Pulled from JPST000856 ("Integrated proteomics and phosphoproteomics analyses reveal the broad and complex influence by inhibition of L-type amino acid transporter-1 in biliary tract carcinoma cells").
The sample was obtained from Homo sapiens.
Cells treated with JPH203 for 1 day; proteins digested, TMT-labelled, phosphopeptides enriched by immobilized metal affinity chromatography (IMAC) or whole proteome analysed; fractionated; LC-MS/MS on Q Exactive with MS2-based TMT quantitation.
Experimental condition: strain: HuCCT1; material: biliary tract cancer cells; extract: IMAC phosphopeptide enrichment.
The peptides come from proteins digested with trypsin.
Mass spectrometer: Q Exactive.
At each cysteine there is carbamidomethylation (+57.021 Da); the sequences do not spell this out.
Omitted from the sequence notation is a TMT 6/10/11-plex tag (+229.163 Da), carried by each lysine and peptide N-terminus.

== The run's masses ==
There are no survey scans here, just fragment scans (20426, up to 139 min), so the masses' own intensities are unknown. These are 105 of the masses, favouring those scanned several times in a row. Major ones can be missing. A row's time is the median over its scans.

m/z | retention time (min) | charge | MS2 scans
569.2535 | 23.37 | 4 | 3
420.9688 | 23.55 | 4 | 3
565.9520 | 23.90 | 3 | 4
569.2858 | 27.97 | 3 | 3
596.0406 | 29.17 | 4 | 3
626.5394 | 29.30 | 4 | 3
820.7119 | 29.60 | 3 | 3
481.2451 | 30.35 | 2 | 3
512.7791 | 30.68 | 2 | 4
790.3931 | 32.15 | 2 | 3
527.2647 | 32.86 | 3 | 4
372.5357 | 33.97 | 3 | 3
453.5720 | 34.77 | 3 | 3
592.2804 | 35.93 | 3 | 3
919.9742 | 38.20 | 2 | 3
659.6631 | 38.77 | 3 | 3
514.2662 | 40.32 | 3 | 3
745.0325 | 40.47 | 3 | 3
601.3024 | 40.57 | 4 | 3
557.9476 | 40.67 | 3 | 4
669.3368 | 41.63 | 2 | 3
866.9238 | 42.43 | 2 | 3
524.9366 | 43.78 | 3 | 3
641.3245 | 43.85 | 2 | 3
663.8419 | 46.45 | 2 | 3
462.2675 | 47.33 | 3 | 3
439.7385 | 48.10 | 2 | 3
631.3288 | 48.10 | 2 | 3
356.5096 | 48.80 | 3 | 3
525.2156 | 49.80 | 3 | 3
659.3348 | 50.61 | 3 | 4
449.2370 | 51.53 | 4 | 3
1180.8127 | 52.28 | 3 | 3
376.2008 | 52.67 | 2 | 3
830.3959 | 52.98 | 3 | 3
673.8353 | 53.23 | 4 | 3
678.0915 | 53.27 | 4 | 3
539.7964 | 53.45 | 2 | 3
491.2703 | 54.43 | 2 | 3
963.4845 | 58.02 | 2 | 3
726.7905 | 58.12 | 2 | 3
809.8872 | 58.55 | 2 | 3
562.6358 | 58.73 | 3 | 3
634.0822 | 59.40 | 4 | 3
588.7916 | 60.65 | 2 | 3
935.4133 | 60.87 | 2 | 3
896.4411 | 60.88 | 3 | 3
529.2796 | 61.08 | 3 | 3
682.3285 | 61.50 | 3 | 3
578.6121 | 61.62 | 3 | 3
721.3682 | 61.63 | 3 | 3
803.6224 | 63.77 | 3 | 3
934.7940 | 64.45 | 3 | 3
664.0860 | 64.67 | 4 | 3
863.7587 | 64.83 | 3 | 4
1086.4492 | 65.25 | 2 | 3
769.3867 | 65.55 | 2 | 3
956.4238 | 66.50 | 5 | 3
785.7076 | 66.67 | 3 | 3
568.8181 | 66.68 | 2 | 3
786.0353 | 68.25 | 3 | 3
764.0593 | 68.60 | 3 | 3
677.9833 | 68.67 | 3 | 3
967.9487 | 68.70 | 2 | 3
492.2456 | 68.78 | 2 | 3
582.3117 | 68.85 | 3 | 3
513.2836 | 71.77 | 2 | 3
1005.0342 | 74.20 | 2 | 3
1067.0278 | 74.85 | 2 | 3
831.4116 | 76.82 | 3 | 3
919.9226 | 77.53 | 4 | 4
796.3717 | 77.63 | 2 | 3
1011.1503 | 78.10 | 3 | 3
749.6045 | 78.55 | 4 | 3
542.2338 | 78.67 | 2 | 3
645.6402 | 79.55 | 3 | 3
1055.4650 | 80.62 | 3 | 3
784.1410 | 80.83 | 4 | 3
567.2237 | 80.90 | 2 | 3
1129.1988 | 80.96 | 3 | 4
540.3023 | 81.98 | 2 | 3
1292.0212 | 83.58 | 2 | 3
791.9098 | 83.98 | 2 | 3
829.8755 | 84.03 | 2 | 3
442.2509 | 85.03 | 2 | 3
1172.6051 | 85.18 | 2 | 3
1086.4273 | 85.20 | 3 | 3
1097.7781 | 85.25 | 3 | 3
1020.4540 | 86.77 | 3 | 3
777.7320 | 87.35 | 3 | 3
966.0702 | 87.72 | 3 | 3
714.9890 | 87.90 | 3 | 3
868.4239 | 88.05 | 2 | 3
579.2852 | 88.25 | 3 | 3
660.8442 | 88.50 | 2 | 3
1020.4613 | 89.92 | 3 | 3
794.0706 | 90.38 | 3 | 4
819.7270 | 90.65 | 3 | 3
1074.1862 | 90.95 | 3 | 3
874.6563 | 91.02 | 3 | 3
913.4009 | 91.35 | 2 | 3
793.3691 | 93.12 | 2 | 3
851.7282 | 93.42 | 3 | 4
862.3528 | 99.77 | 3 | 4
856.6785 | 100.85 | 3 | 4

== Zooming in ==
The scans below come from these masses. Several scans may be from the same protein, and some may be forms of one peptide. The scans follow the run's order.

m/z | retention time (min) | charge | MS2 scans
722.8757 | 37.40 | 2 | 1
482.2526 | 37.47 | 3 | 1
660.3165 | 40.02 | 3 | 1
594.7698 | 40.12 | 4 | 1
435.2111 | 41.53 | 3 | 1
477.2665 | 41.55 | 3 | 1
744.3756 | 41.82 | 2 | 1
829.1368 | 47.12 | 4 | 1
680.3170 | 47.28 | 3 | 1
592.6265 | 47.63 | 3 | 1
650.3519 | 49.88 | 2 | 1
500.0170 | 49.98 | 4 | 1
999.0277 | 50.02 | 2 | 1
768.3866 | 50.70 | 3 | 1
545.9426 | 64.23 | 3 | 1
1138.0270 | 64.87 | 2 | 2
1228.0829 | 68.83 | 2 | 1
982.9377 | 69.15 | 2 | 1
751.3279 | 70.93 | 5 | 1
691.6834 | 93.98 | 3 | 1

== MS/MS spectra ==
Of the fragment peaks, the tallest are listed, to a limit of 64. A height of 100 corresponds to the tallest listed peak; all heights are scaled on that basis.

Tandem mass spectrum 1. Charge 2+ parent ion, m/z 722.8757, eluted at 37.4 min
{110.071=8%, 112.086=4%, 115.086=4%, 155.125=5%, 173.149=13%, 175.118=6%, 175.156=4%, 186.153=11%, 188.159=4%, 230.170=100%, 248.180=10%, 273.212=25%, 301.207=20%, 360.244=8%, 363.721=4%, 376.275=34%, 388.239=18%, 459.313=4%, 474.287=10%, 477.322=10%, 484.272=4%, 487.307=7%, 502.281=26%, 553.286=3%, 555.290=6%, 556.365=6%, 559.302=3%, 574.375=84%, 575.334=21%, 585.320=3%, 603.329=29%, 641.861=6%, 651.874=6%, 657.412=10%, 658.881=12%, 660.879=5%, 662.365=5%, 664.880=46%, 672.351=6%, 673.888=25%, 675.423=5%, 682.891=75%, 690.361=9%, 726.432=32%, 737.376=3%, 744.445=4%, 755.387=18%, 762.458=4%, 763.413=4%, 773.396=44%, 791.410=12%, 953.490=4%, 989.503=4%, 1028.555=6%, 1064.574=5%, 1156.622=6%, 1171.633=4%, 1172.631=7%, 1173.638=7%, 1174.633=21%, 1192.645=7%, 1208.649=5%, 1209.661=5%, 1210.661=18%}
Proposed sequence: ASNTST(ph)PTK
Certainty: 98%
Runners-up: n/a
Protein: Cyclin-dependent kinase 13 (CDK13, Q14004)
Assignments: 230.17 intact tag, 273.21 a1, 301.21 b1, 360.24 a2, 376.28 y1, 388.24 b2, 459.31 y2-18, 474.29 a3, 477.32 y2, 484.27 b3-18, 502.28 b3, 556.37 y3-18, 574.38 y3, 575.33 a4, 585.32 b4-18, 603.33 b4, 657.41 y4-98, 662.37 a5, 672.35 b5-18, 673.89 p-98^2, 690.36 b5, 737.38 y4-18, 744.45 y5-98, 755.39 y4, 773.40 b6-98

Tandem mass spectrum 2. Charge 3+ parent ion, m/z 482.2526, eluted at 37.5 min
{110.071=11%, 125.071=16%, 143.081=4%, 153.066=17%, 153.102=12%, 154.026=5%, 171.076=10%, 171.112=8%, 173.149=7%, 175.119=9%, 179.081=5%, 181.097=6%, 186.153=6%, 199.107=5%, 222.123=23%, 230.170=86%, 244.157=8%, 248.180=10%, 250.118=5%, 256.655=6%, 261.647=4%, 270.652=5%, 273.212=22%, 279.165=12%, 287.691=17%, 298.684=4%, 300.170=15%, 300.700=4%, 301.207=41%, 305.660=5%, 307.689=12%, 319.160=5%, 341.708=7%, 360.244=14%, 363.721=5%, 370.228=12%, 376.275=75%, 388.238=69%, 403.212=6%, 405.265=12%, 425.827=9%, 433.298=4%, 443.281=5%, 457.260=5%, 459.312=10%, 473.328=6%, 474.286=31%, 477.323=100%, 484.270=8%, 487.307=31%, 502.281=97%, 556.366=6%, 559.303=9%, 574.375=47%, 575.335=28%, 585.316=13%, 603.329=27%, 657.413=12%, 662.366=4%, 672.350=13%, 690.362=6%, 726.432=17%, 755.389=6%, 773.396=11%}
Same neutral mass as scan 1, in a different charge state and at about the same time. Shared peaks include that scan's b2, b3, b4, b5, y1, y2, y3 and y4.
Proposed sequence: ASNTST(ph)PTK
Certainty: 98%
Runners-up: n/a
Protein: Cyclin-dependent kinase 13 (CDK13, Q14004)
Assignments: 171.11 int PT-28, 181.10 int PT-18, 199.11 int PT, 230.17 intact tag, 273.21 a1, 287.69 y3^2, 301.21 b1, 360.24 a2, 370.23 b2-18, 376.28 y1, 388.24 b2, 459.31 y2-18, 474.29 a3, 477.32 y2, 484.27 b3-18, 502.28 b3, 556.37 y3-18, 574.38 y3, 575.34 a4, 585.32 b4-18, 603.33 b4, 657.41 y4-98, 662.37 a5, 672.35 b5-18, 690.36 b5, 755.39 y4, 773.40 b6-98

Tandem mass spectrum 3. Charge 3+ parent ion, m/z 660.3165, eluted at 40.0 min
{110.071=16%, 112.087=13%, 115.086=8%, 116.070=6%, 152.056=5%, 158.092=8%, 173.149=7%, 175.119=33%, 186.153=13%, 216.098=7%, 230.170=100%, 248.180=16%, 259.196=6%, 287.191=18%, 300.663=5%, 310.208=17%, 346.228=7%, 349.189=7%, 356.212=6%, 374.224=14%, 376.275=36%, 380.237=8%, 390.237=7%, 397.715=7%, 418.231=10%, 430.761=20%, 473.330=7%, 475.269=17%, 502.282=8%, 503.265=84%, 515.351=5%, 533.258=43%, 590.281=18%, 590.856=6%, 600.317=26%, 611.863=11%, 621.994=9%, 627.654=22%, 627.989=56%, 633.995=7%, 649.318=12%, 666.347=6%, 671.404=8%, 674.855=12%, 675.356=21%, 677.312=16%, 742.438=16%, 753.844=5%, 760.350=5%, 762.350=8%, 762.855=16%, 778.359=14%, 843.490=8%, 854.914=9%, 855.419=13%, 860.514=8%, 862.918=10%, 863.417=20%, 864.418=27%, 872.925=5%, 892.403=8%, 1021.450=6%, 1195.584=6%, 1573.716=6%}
Proposed sequence: GMDGSTNETAS(ph)SRK
Certainty: 80%
Runners-up: GMDGSTNETASS(ph)RK [10%]
Too few site-determining ions to place the modification firmly.
Protein: RRP15-like protein (RRP15, Q9Y3B9)
Assignments (top candidate): 112.09 imm. R-17, 230.17 intact tag, 259.20 a1, 287.19 b1, 310.21 y3^2, 376.28 y1, 380.24 y5-98^2, 390.24 a2, 418.23 b2, 430.76 y6-98^2, 515.35 y2-17, 533.26 b3, 590.28 b4, 627.65 p-98^3, 649.32 a5, 674.86 y11-98^2, 677.31 b5, 760.35 b6-18, 778.36 b6, 860.51 y6-98, 892.40 b7, 1021.45 b8

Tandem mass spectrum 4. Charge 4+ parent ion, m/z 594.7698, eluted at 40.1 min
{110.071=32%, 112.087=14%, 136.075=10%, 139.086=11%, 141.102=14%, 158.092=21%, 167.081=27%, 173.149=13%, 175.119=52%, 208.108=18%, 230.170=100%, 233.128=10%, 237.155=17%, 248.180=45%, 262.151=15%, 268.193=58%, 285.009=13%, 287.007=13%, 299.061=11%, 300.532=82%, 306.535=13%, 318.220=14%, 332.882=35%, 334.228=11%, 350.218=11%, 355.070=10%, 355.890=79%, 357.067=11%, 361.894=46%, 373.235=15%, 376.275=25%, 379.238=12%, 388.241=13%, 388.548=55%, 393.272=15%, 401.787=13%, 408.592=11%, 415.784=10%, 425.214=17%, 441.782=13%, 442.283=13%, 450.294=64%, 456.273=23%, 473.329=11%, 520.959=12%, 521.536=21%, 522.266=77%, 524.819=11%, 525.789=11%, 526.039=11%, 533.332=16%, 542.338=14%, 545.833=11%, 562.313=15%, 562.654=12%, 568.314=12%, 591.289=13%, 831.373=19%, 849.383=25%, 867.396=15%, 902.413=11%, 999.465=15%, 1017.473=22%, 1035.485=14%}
Proposed sequence: SRKS(ph)PS(ph)PAGGGSS(ph)PYSR
Certainty: 80%
Runners-up: other [20%]
Protein: Cyclin-dependent kinase 13 (CDK13, Q14004), if the peptide is right
Assignments: 112.09 imm. R-17, 136.08 imm. Y, 158.09 y1-17, 175.12 y1, 230.17 intact tag, 237.16 b2^2, 262.15 y2, 415.78 b3^2, 425.21 y3, 450.29 b4-98^2, 456.27 b2-17, 522.27 y4, 591.29 y5-98, 849.38 y9-98, 1017.47 y11-98

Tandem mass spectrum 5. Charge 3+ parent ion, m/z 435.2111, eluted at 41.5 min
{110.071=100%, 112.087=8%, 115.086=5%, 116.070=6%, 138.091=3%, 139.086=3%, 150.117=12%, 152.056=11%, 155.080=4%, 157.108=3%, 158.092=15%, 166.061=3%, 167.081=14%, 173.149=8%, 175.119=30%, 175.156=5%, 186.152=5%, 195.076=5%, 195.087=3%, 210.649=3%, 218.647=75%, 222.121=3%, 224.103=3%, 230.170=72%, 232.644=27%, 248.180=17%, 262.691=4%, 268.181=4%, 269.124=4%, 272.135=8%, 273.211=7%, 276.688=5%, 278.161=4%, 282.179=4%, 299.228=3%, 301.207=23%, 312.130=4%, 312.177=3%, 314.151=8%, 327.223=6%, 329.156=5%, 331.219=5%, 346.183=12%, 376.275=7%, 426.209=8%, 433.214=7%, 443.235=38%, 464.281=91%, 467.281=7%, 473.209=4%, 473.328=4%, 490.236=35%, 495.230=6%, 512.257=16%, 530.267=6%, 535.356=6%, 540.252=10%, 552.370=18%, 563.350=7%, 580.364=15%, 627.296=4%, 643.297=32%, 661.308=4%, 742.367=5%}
Proposed sequence: PHVMS(ph)PGNR
Certainty: 99%
Runners-up: n/a
Protein: Atrophin-1 (ATN1, P54259)
Assignments: 110.07 imm. H, 112.09 imm. R-17, 155.08 int PG, 157.11 y1-18, 158.09 y1-17, 175.12 y1, 222.12 y4^2, 230.17 intact tag, 232.64 b2^2, 269.12 int PGN, 272.14 y2-17, 282.18 b3^2, 299.23 a1, 327.22 b1, 329.16 y3-17, 346.18 y3, 426.21 y4-17, 443.24 y4, 464.28 b2, 512.26 y5-98, 535.36 a3, 563.35 b3, 643.30 y6-98, 742.37 y7-98

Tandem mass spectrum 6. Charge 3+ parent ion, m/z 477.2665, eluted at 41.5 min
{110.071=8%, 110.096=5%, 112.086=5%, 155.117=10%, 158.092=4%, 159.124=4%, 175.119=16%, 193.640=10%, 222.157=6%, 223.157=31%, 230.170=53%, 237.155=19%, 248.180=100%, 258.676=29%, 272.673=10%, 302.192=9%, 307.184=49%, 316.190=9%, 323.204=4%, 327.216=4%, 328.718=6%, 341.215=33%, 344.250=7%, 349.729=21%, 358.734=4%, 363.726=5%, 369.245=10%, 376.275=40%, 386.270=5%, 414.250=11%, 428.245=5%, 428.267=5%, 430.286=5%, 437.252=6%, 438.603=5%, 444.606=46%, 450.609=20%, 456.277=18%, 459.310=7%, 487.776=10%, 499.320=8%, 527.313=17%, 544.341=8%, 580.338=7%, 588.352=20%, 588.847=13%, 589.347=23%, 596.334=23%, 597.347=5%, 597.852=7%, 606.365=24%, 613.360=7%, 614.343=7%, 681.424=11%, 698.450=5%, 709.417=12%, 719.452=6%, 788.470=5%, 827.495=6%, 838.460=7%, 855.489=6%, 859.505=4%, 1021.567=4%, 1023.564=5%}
Proposed sequence: RSAS(ph)LETK
Certainty: 99%
Runners-up: n/a
Protein: Tight junction protein 1 (TJP1, Q07157)
Assignments: 112.09 imm. R-17, 193.64 b1^2, 230.17 intact tag, 237.16 b2^2, 272.67 b3^2, 307.18 b4-98^2, 363.73 b5-98^2, 376.28 y1, 386.27 b1, 428.25 b6-98^2, 444.61 p-98^3, 456.28 b2-17, 459.31 y2-18, 527.31 b3-17, 544.34 b3, 588.35 y3-18, 606.37 y3, 613.36 b4-98, 719.45 y4, 788.47 y5-98, 855.49 b6-98, 859.51 y6-98

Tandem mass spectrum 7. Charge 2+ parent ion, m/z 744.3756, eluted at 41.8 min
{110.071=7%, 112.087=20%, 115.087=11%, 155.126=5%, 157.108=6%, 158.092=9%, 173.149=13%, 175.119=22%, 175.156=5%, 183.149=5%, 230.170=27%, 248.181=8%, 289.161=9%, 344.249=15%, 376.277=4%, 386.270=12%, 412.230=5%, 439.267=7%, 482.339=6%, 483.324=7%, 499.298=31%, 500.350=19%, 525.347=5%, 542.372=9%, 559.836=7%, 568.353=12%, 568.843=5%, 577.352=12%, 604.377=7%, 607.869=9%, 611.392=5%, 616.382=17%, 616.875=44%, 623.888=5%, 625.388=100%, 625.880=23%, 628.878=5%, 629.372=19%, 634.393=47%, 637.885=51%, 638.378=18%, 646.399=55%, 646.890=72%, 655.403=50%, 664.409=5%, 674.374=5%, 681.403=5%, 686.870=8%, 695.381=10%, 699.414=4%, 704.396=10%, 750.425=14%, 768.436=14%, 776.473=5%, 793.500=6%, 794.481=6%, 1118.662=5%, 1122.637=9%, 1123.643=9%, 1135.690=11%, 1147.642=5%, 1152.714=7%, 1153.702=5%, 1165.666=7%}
Proposed sequence: RRS(ph)LS(ph)PLGGR
Certainty: 90%
Runners-up: n/a
Protein: Cyclin-dependent kinase 13 (CDK13, Q14004)
Assignments: 112.09 imm. R-17, 157.11 y1-18, 158.09 y1-17, 175.12 y1, 230.17 intact tag, 289.16 y3, 386.27 b1, 499.30 y5, 525.35 b2-17, 542.37 b2, 611.39 b3-98, 681.40 y7-98, 695.38 p-98^2

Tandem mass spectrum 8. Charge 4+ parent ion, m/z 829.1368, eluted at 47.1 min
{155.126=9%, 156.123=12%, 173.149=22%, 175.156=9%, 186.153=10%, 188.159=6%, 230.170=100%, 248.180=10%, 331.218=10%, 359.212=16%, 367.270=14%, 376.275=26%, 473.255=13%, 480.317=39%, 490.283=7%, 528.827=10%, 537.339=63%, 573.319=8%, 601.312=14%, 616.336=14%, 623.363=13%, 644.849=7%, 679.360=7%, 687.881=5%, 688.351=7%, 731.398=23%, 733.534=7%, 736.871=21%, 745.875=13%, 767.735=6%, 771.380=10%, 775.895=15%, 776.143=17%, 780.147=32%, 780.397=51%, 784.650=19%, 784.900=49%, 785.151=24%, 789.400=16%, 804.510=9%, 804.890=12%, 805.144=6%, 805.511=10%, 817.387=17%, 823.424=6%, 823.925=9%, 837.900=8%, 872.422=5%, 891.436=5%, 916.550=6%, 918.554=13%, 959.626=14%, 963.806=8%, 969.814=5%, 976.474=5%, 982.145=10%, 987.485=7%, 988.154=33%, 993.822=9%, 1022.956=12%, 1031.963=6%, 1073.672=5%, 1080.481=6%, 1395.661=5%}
Proposed sequence: ENQSEGKGS(ph)DSDS(ph)EGDNPEKK
Certainty: 75%
Runners-up: ENQSEGKGS(ph)DS(ph)DSEGDNPEKK [20%]
Too few site-determining ions to place the modification firmly.
Protein: Vacuolar protein sorting-associated protein 4A (VPS4A, Q9UN37)
Assignments (top candidate): 230.17 intact tag, 331.22 a1, 359.21 b1, 367.27 y2^2, 376.28 y1, 473.26 b2, 480.32 y4^2, 528.83 y5-17^2, 537.34 y5^2, 573.32 a3, 601.31 b3, 616.34 b7^2, 623.36 y7^2, 644.85 b8^2, 679.36 b9-98^2, 687.88 y8^2, 688.35 b4, 733.53 y2, 736.87 b10-98^2, 771.38 y9^2, 817.39 b5, 823.42 y11-98^2, 823.93 y11-98^2+i, 837.90 b12-98^2, 959.63 y4, 1073.67 y5

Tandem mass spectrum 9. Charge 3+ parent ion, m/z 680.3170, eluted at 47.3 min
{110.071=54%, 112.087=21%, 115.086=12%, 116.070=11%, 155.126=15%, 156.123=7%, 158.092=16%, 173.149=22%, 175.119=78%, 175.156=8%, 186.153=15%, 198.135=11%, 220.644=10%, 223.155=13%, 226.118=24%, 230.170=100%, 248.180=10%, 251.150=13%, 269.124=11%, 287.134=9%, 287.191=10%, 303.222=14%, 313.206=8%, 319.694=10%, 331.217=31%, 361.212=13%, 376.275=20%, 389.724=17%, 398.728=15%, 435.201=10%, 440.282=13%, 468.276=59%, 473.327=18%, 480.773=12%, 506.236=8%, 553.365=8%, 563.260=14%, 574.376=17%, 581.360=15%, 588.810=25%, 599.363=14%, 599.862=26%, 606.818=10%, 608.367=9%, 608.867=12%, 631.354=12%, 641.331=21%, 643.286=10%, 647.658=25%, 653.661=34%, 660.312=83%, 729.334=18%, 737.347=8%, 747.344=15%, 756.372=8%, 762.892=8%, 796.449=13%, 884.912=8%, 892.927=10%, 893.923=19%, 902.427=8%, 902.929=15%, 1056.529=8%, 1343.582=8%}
Proposed sequence: THLGTGMERS(ph)PGAMER
Certainty: 99%
Runners-up: n/a
Protein: Focal adhesion kinase 1 (PTK2, Q05397)
Assignments: 110.07 imm. H, 112.09 imm. R-17, 158.09 y1-17, 175.12 y1, 223.16 int HL-28, 226.12 int PGA, 230.17 intact tag, 251.15 int HL, 287.13 y2-17, 303.22 a1, 319.69 b4^2, 331.22 b1, 361.21 b5-18^2, 389.72 b6-18^2, 398.73 b6^2, 435.20 y3, 440.28 a2, 468.28 b2, 506.24 y4, 553.37 a3, 563.26 y5, 581.36 b3, 606.82 b9^2, 641.33 b10-98^2, 643.29 y6-17, 647.66 p-98^3, 660.31 y6, 729.33 y7-98, 737.35 y14-98^2, 796.45 b6, 1056.53 b8

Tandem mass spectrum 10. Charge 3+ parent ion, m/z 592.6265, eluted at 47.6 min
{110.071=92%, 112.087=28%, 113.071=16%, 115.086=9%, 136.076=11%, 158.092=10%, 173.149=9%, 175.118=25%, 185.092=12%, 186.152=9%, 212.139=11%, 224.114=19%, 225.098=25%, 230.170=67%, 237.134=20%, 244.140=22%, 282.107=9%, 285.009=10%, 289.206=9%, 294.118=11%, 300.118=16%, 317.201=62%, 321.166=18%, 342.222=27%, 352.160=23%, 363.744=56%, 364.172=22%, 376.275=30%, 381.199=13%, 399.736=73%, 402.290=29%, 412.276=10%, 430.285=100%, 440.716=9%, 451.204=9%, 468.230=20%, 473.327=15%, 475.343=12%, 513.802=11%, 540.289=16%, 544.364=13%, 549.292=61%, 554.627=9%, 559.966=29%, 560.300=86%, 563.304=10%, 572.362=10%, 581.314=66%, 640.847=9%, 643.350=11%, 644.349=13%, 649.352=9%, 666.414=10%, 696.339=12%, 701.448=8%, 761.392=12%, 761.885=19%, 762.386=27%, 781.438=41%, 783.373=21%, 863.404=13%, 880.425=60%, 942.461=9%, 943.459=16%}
Proposed sequence: SIPRDPSDLSHS(ph)R
Certainty: 99%
Runners-up: n/a
Protein: Endonuclease/exonuclease/phosphatase family domain-containing protein 1 (EEPD1, Q7L9B9)
Assignments: 110.07 imm. H, 112.09 imm. R-17, 158.09 y1-17, 175.12 y1, 185.09 int PS, 225.10 int SH, 230.17 intact tag, 244.14 y2-98, 282.11 int DPS-18, 289.21 a1, 300.12 int DPS, 317.20 b1, 342.22 b4^2, 381.20 y3-98, 399.74 b5^2, 402.29 a2, 412.28 b2-18, 430.29 b2, 440.72 y8-98^2, 468.23 y4-98, 540.29 b8-18^2, 549.29 b8^2, 559.97 p-98^3, 581.31 y5-98, 649.35 b10^2, 666.41 b4-17, 696.34 y6-98, 781.44 b5-17, 783.37 y7-98, 880.43 y8-98

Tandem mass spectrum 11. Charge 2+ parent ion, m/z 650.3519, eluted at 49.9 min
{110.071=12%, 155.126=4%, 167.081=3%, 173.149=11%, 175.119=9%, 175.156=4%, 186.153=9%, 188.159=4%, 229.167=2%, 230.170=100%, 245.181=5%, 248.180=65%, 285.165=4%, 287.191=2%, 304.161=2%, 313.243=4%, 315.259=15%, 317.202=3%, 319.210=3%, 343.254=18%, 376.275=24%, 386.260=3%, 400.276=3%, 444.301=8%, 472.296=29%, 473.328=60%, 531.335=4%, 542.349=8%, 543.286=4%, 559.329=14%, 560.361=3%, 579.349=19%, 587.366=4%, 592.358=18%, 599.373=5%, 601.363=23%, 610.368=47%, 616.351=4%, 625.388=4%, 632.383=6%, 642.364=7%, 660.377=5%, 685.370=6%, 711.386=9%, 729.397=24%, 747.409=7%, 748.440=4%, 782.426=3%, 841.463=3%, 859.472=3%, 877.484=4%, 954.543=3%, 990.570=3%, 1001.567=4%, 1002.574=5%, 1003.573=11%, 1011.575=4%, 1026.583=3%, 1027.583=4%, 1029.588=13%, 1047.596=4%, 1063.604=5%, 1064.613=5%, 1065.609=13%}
Proposed sequence: LESTS(ph)PK
Certainty: 60%
Runners-up: IESTS(ph)PK [35%]
I/L variants: identical fragment masses.
Protein: Protein ENL (MLLT1, Q03111) (or a close relative)
Assignments (top candidate): 230.17 intact tag, 315.26 a1, 343.25 b1, 376.28 y1, 444.30 a2, 472.30 b2, 473.33 y2, 531.34 a3, 542.35 y3-98, 559.33 b3, 601.36 p-98^2, 632.38 a4, 642.36 b4-18, 660.38 b4, 729.40 b5-98, 859.47 y6-98

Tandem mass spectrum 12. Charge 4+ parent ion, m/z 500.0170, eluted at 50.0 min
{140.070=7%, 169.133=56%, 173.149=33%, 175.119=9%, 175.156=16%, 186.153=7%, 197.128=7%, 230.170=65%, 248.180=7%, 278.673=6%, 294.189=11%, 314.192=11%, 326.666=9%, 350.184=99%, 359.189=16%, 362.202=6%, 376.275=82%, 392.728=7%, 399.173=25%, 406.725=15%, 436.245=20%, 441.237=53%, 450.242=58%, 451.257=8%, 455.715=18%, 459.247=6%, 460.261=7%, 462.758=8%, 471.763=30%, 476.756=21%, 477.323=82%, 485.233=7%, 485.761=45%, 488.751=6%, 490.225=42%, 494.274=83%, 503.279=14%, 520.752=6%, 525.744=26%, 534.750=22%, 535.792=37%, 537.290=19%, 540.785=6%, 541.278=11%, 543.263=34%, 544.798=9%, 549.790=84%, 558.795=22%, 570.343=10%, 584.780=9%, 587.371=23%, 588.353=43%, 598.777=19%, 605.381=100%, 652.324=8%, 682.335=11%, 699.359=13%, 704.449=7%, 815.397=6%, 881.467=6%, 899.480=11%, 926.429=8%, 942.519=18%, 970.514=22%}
Proposed sequence: S(ph)REDLSAQPVQTK
Certainty: 99%
Runners-up: n/a
Protein: Tight junction protein 1 (TJP1, Q07157)
Assignments: 169.13 int PV-28, 197.13 int PV, 230.17 intact tag, 294.19 y3-18^2, 350.18 b4-98^2, 376.28 y1, 399.17 b4^2, 406.73 b5-98^2, 450.24 b6-98^2, 455.72 b5^2, 477.32 y2, 485.76 b7-98^2, 490.23 b6-18^2, 525.74 b7-18^2, 534.75 b7^2, 549.79 b8-98^2, 587.37 y3-18, 588.35 y3-17, 598.78 b8^2, 605.38 y3, 699.36 b4-98, 704.45 y4, 899.48 b6-98, 970.51 b7-98

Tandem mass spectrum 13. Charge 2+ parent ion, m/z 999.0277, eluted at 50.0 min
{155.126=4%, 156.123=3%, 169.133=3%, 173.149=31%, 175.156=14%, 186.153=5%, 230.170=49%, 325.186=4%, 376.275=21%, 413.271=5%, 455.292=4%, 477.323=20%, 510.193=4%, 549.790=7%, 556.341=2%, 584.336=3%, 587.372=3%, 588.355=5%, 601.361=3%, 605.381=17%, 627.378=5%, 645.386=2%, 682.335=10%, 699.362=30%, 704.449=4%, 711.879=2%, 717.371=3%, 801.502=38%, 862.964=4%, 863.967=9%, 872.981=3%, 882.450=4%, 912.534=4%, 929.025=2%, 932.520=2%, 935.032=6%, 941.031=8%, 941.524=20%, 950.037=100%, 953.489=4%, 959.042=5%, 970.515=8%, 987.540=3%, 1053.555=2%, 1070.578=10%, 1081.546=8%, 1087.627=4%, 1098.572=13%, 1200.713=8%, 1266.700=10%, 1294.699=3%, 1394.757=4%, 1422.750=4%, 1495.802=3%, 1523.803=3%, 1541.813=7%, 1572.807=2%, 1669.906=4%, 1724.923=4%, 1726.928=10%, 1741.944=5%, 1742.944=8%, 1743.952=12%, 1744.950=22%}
The same neutral mass as scan 12, at another charge and at about the same time. Shared peaks include that scan's y1, y2, y3 and y4.
Proposed sequence: S(ph)REDLSAQPVQTK
Certainty: 99%
Runners-up: n/a
Protein: Tight junction protein 1 (TJP1, Q07157)
Assignments: 230.17 intact tag, 325.19 int QPV, 376.28 y1, 455.29 b2-98, 477.32 y2, 549.79 b8-98^2, 584.34 b3-98, 587.37 y3-18, 588.36 y3-17, 605.38 y3, 699.36 b4-98, 704.45 y4, 711.88 b11-98^2, 801.50 y5, 912.53 y6-17, 950.04 p-98^2, 970.52 b7-98, 1087.63 y8, 1098.57 b8-98, 1200.71 y9, 1294.70 b10-98, 1422.75 b11-98, 1523.80 b12-98

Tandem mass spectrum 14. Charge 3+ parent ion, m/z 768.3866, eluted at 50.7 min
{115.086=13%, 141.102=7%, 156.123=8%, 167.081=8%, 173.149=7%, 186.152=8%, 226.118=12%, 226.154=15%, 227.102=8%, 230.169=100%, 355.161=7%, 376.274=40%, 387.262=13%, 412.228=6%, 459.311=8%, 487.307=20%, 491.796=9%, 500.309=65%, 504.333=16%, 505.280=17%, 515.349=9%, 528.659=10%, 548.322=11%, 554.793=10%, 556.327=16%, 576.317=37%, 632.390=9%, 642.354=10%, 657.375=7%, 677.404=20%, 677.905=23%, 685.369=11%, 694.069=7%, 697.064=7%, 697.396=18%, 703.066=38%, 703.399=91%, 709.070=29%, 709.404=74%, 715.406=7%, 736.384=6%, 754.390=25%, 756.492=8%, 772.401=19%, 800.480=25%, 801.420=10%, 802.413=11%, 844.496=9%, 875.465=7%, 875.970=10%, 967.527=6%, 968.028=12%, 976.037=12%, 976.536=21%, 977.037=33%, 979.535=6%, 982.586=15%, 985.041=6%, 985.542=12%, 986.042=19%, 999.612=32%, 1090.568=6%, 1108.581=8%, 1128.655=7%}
Proposed sequence: no reliable match

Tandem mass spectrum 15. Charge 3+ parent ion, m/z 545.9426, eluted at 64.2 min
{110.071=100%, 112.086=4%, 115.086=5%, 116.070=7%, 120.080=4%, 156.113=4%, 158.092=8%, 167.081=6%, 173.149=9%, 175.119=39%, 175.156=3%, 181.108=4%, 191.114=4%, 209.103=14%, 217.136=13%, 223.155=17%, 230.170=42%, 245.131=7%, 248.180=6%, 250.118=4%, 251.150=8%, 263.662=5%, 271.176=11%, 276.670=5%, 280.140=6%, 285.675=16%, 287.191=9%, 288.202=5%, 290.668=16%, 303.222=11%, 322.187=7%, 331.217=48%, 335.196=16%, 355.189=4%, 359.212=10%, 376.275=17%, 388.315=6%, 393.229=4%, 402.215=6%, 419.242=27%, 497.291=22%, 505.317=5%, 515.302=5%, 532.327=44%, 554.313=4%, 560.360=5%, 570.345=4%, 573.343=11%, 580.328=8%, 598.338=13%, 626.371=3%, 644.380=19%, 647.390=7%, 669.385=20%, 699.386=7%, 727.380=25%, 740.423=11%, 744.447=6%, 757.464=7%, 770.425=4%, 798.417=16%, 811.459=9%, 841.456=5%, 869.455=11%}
Proposed sequence: TPST(ph)EAAHIMLR
Certainty: 60%
Runners-up: TPS(ph)TEAAHIMLR [35%]
Too few site-determining ions to place the modification firmly.
Protein: Tight junction protein 1 (TJP1, Q07157)
Assignments (top candidate): 110.07 imm. H, 112.09 imm. R-17, 158.09 y1-17, 175.12 y1, 181.11 int AH-28, 209.10 int AH, 217.14 int IM-28, 223.16 int HI-28, 230.17 intact tag, 245.13 int IM, 251.15 int HI, 271.18 y2-17, 280.14 int AAH, 288.20 y2, 303.22 a1, 322.19 int AHI, 331.22 b1, 335.20 y5^2, 402.22 y3-17, 419.24 y3, 497.29 b3-18, 515.30 b3, 532.33 y4, 598.34 b4-98, 669.39 y5, 727.38 b5-98, 740.42 y6, 798.42 b6-98, 811.46 y7, 869.46 b7-98

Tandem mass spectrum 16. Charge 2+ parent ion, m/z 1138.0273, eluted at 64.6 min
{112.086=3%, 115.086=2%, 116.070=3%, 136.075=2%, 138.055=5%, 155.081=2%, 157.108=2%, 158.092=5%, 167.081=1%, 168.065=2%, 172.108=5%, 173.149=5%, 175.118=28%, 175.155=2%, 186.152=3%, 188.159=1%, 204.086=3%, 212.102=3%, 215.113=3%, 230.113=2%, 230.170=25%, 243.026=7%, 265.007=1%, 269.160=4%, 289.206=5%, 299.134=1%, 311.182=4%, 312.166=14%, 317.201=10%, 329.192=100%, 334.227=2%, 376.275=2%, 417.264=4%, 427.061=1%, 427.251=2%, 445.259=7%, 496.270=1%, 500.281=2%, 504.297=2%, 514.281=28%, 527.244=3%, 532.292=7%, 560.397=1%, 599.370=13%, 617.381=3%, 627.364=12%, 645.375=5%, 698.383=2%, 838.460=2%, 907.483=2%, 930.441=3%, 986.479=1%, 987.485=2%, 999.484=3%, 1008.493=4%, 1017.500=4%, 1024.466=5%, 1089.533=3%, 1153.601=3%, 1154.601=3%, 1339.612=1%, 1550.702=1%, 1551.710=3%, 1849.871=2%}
Proposed sequence: SQS(ph)LPNSLDYTQTSDPGR
Certainty: 70%
Runners-up: SQSLPNS(ph)LDYTQTSDPGR [20%]
Too few site-determining ions to place the modification firmly.
Protein: Regulator of microtubule dynamics protein 3 (RMDN3, Q96TC7)
Assignments (top candidate): 112.09 imm. R-17, 136.08 imm. Y, 155.08 int PG, 157.11 y1-18, 158.09 y1-17, 175.12 y1, 212.10 int PN, 215.11 y2-17, 230.11 int TQ, 230.17 intact tag, 289.21 a1, 299.13 int PNS, 311.18 y3-18, 312.17 y3-17, 317.20 b1, 329.19 y3, 417.26 a2, 427.25 b2-18, 445.26 b2, 514.28 b3-98, 527.24 int PNSLD, 627.36 b4-98, 838.46 b6-98, 1024.47 y9, 1153.60 b9-98, 1154.60 b9-98+i, 1339.61 y12, 1550.70 y14

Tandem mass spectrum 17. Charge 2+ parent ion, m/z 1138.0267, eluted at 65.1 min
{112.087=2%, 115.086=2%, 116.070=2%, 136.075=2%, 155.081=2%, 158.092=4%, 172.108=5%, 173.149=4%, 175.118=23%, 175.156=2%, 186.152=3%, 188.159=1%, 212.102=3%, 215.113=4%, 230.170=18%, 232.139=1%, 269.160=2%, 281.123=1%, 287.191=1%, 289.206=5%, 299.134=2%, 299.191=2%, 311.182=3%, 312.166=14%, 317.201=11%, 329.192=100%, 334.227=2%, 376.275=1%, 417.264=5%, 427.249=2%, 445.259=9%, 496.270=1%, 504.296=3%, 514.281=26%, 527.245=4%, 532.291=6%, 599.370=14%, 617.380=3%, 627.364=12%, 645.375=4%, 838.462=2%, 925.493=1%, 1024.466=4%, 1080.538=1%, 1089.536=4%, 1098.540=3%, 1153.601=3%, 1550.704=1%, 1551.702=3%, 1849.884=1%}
Proposed sequence: SQSLPNS(ph)LDYTQTSDPGR
Certainty: 80%
Runners-up: SQS(ph)LPNSLDYTQTSDPGR [15%]
Too few site-determining ions to place the modification firmly.
Protein: Regulator of microtubule dynamics protein 3 (RMDN3, Q96TC7)
Assignments (top candidate): 112.09 imm. R-17, 136.08 imm. Y, 155.08 int PG, 158.09 y1-17, 175.12 y1, 212.10 int PN, 215.11 y2-17, 230.17 intact tag, 232.14 y2, 289.21 a1, 311.18 y3-18, 312.17 y3-17, 317.20 b1, 329.19 y3, 417.26 a2, 427.25 b2-18, 445.26 b2, 504.30 a3, 514.28 b3-18, 532.29 b3, 617.38 a4, 627.36 b4-18, 645.38 b4, 838.46 b6-18, 925.49 b7-98, 1024.47 y9, 1153.60 b9-98

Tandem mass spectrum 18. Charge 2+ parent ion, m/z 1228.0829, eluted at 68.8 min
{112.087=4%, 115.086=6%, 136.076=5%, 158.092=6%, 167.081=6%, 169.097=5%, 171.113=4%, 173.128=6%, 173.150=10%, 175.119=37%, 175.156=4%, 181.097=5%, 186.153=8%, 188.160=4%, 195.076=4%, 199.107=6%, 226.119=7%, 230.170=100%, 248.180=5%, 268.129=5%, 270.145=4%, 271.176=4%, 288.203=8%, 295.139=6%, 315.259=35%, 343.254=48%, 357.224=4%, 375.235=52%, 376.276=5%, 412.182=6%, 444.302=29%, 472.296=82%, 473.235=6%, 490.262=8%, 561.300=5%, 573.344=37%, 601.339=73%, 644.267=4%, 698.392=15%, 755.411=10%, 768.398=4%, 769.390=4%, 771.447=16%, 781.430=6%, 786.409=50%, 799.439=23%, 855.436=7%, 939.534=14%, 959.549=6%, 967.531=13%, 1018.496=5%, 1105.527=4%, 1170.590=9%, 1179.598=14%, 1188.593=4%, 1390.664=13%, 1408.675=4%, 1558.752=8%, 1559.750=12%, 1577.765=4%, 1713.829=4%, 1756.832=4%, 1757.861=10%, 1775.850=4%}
Proposed sequence: LEEPTPAPSTSYS(ph)PQADSLR
Certainty: 99%
Runners-up: n/a
Protein: Tight junction protein 1 (TJP1, Q07157)
Assignments: 112.09 imm. R-17, 136.08 imm. Y, 158.09 y1-17, 169.10 int PA, 171.11 int PT-28, 175.12 y1, 181.10 int PT-18, 199.11 int PT, 226.12 int PQ, 230.17 intact tag, 270.15 int TPA, 271.18 y2-17, 288.20 y2, 315.26 a1, 343.25 b1, 357.22 y3-18, 375.24 y3, 412.18 int PQAD, 444.30 a2, 472.30 b2, 473.24 y4-17, 490.26 y4, 561.30 y5, 573.34 a3, 601.34 b3, 644.27 y11-17^2, 698.39 b4, 768.40 y7-18, 769.39 y7-17, 771.45 a5, 781.43 b5-18, 786.41 y7, 799.44 b5, 855.44 y8-98, 939.53 a7, 967.53 b7, 1018.50 y9-98, 1105.53 y10-98, 1390.66 y13-98, 1558.75 y15-98, 1559.75 y15-98+i

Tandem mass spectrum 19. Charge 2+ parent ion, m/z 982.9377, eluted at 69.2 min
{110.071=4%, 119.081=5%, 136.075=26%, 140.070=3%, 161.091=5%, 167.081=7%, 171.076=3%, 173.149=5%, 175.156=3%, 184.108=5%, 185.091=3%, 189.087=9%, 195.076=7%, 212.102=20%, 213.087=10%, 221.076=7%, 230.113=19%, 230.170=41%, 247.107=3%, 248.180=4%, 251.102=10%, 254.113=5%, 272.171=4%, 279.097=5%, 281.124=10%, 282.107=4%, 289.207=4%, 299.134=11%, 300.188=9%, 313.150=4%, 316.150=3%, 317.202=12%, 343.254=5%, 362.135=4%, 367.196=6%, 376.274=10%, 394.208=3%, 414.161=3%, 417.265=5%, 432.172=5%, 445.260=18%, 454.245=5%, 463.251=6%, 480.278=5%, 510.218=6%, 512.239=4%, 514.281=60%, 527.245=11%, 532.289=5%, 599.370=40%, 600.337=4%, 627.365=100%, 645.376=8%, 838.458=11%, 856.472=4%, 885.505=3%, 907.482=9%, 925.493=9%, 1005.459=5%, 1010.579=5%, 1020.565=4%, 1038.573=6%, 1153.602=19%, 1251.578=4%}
Proposed sequence: SQSLPNS(ph)LDYTQTSD
Certainty: 55%
Runners-up: SQS(ph)LPNSLDYTQTSD [15%]; other [30%]
Too few site-determining ions to place the modification firmly.
Protein: Regulator of microtubule dynamics protein 3 (RMDN3, Q96TC7), if the peptide is right
Assignments (top candidate): 136.08 imm. Y, 161.09 int TS-28, 171.08 int TS-18, 184.11 int PN-28, 189.09 int TS, 212.10 int PN, 221.08 y2, 230.11 int TQ, 230.17 intact tag, 251.10 int DY-28, 279.10 int DY, 289.21 a1, 317.20 b1, 417.27 a2, 432.17 y4-18, 445.26 b2, 514.28 b3-18, 532.29 b3, 627.37 b4-18, 645.38 b4, 838.46 b6-18, 856.47 b6, 925.49 b7-98, 1005.46 b7-18, 1038.57 b8-98, 1153.60 b9-98, 1251.58 b9

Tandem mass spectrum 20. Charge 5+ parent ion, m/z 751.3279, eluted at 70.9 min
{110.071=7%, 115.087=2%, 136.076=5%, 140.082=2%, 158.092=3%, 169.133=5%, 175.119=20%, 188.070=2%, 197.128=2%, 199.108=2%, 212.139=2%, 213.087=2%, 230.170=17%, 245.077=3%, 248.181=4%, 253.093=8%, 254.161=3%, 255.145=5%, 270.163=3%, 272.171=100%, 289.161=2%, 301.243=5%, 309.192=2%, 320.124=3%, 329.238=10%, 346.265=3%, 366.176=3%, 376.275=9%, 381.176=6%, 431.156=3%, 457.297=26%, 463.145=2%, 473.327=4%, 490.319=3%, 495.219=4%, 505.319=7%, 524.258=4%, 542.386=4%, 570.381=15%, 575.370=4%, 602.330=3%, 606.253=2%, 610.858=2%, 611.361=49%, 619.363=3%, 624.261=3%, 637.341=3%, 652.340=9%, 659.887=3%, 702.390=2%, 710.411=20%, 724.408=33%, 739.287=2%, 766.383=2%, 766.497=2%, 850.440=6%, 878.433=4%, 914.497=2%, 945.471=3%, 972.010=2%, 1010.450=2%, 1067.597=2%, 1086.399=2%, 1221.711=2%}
Proposed sequence: VQIPVSRPDPEPVS(ph)DNEEDSY(ph)DEEIHDPR
Certainty: 55%
Runners-up: VQIPVSRPDPEPVS(ph)DNEEDS(ph)YDEEIHDPR [30%]; VQIPVSRPDPEPVSDNEEDS(ph)Y(ph)DEEIHDPR [10%]
Too few site-determining ions to place the modification firmly.
Protein: Tight junction protein 1 (TJP1, Q07157)
Assignments (top candidate): 110.07 imm. H, 136.08 imm. Y, 158.09 y1-17, 169.13 int PV-28, 175.12 y1, 197.13 int PV, 213.09 int PD, 230.17 intact tag, 245.08 int ED, 253.09 int HD, 254.16 y2-18, 255.15 y2-17, 272.17 y2, 301.24 a1, 329.24 b1, 366.18 int IHD, 457.30 b2, 495.22 int EIHD, 505.32 b7^2, 524.26 y4, 542.39 a3, 570.38 b3, 611.36 b9^2, 637.34 y5, 652.34 int PVSRPD, 659.89 b10^2, 724.41 b11^2, 766.38 y6, 766.50 b5, 914.50 b15-98^2, 1010.45 y8, 1221.71 b9

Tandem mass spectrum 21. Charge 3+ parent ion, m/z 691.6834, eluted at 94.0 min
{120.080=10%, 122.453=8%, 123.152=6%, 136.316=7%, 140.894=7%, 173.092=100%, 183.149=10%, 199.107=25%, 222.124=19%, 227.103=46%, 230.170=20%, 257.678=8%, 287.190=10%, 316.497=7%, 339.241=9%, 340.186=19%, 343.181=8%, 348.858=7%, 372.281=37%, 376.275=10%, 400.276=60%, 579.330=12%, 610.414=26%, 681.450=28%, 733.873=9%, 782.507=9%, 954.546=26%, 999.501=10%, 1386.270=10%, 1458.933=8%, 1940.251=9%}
Proposed sequence: GIPLATGDTS(ph)PEPELLPG
Certainty: 85%
Runners-up: GIPLATGDT(ph)SPEPELLPG [5%]
Too few site-determining ions to place the modification firmly.
Protein: Eukaryotic translation initiation factor 3 subunit G (EIF3G, O75821)
Assignments (top candidate): 173.09 y2, 199.11 int PE-28, 227.10 int PE, 230.17 intact tag, 287.19 b1, 340.19 int PEL, 372.28 a2, 400.28 b2, 610.41 b4, 681.45 b5, 954.55 b8

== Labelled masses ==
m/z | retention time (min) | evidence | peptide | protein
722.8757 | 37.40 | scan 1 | ASNTST(ph)PTK | CDK13
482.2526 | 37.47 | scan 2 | ASNTST(ph)PTK | CDK13
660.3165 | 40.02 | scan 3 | GMDGSTNETAS(ph)SRK (site uncertain) | RRP15
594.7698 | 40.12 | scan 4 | SRKS(ph)PS(ph)PAGGGSS(ph)PYSR (uncertain) | CDK13, if the peptide is right
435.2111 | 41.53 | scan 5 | PHVMS(ph)PGNR | ATN1
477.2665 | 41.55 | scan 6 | RSAS(ph)LETK | TJP1
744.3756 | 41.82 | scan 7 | RRS(ph)LS(ph)PLGGR | CDK13
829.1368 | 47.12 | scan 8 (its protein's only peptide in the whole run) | ENQSEGKGS(ph)DSDS(ph)EGDNPEKK (site uncertain) | VPS4A (rests on one peptide)
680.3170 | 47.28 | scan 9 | THLGTGMERS(ph)PGAMER | PTK2
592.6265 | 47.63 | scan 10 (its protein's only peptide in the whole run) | SIPRDPSDLSHS(ph)R | EEPD1 (rests on one peptide)
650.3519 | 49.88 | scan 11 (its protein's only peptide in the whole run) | LESTS(ph)PK (I or L uncertain) | MLLT1 (or a close relative) (rests on one peptide)
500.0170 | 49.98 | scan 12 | S(ph)REDLSAQPVQTK | TJP1
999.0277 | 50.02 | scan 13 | S(ph)REDLSAQPVQTK | TJP1
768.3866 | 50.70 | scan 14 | unlabelled | -
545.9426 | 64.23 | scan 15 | TPST(ph)EAAHIMLR (site uncertain) | TJP1
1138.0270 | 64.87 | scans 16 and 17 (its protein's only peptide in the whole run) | SQSLPNS(ph)LDYTQTSDPGR (site uncertain) | RMDN3 (rests on one peptide)
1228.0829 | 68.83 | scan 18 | LEEPTPAPSTSYS(ph)PQADSLR | TJP1
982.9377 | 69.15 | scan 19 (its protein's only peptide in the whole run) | SQSLPNS(ph)LDYTQTSD (uncertain) | RMDN3, if the peptide is right (rests on one peptide)
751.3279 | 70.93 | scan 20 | VQIPVSRPDPEPVS(ph)DNEEDSY(ph)DEEIHDPR (site uncertain) | TJP1
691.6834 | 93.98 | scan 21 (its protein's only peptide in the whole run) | GIPLATGDTS(ph)PEPELLPG (site uncertain) | EIF3G (rests on one peptide)

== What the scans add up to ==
- Scans 1, 2 and 7: 2 peptides of Cyclin-dependent kinase 13 (CDK13, Q14004). These scans cover residues 313-322 and 489-497 of its 1512 residues. Scan 4 may belong here too.
- Scans 6, 12, 13, 15, 18 and 20: 5 peptides of Tight junction protein 1 (TJP1, Q07157). These scans cover residues 112-140, 617-629, 956-987 and 1275-1282 of its 1748 residues.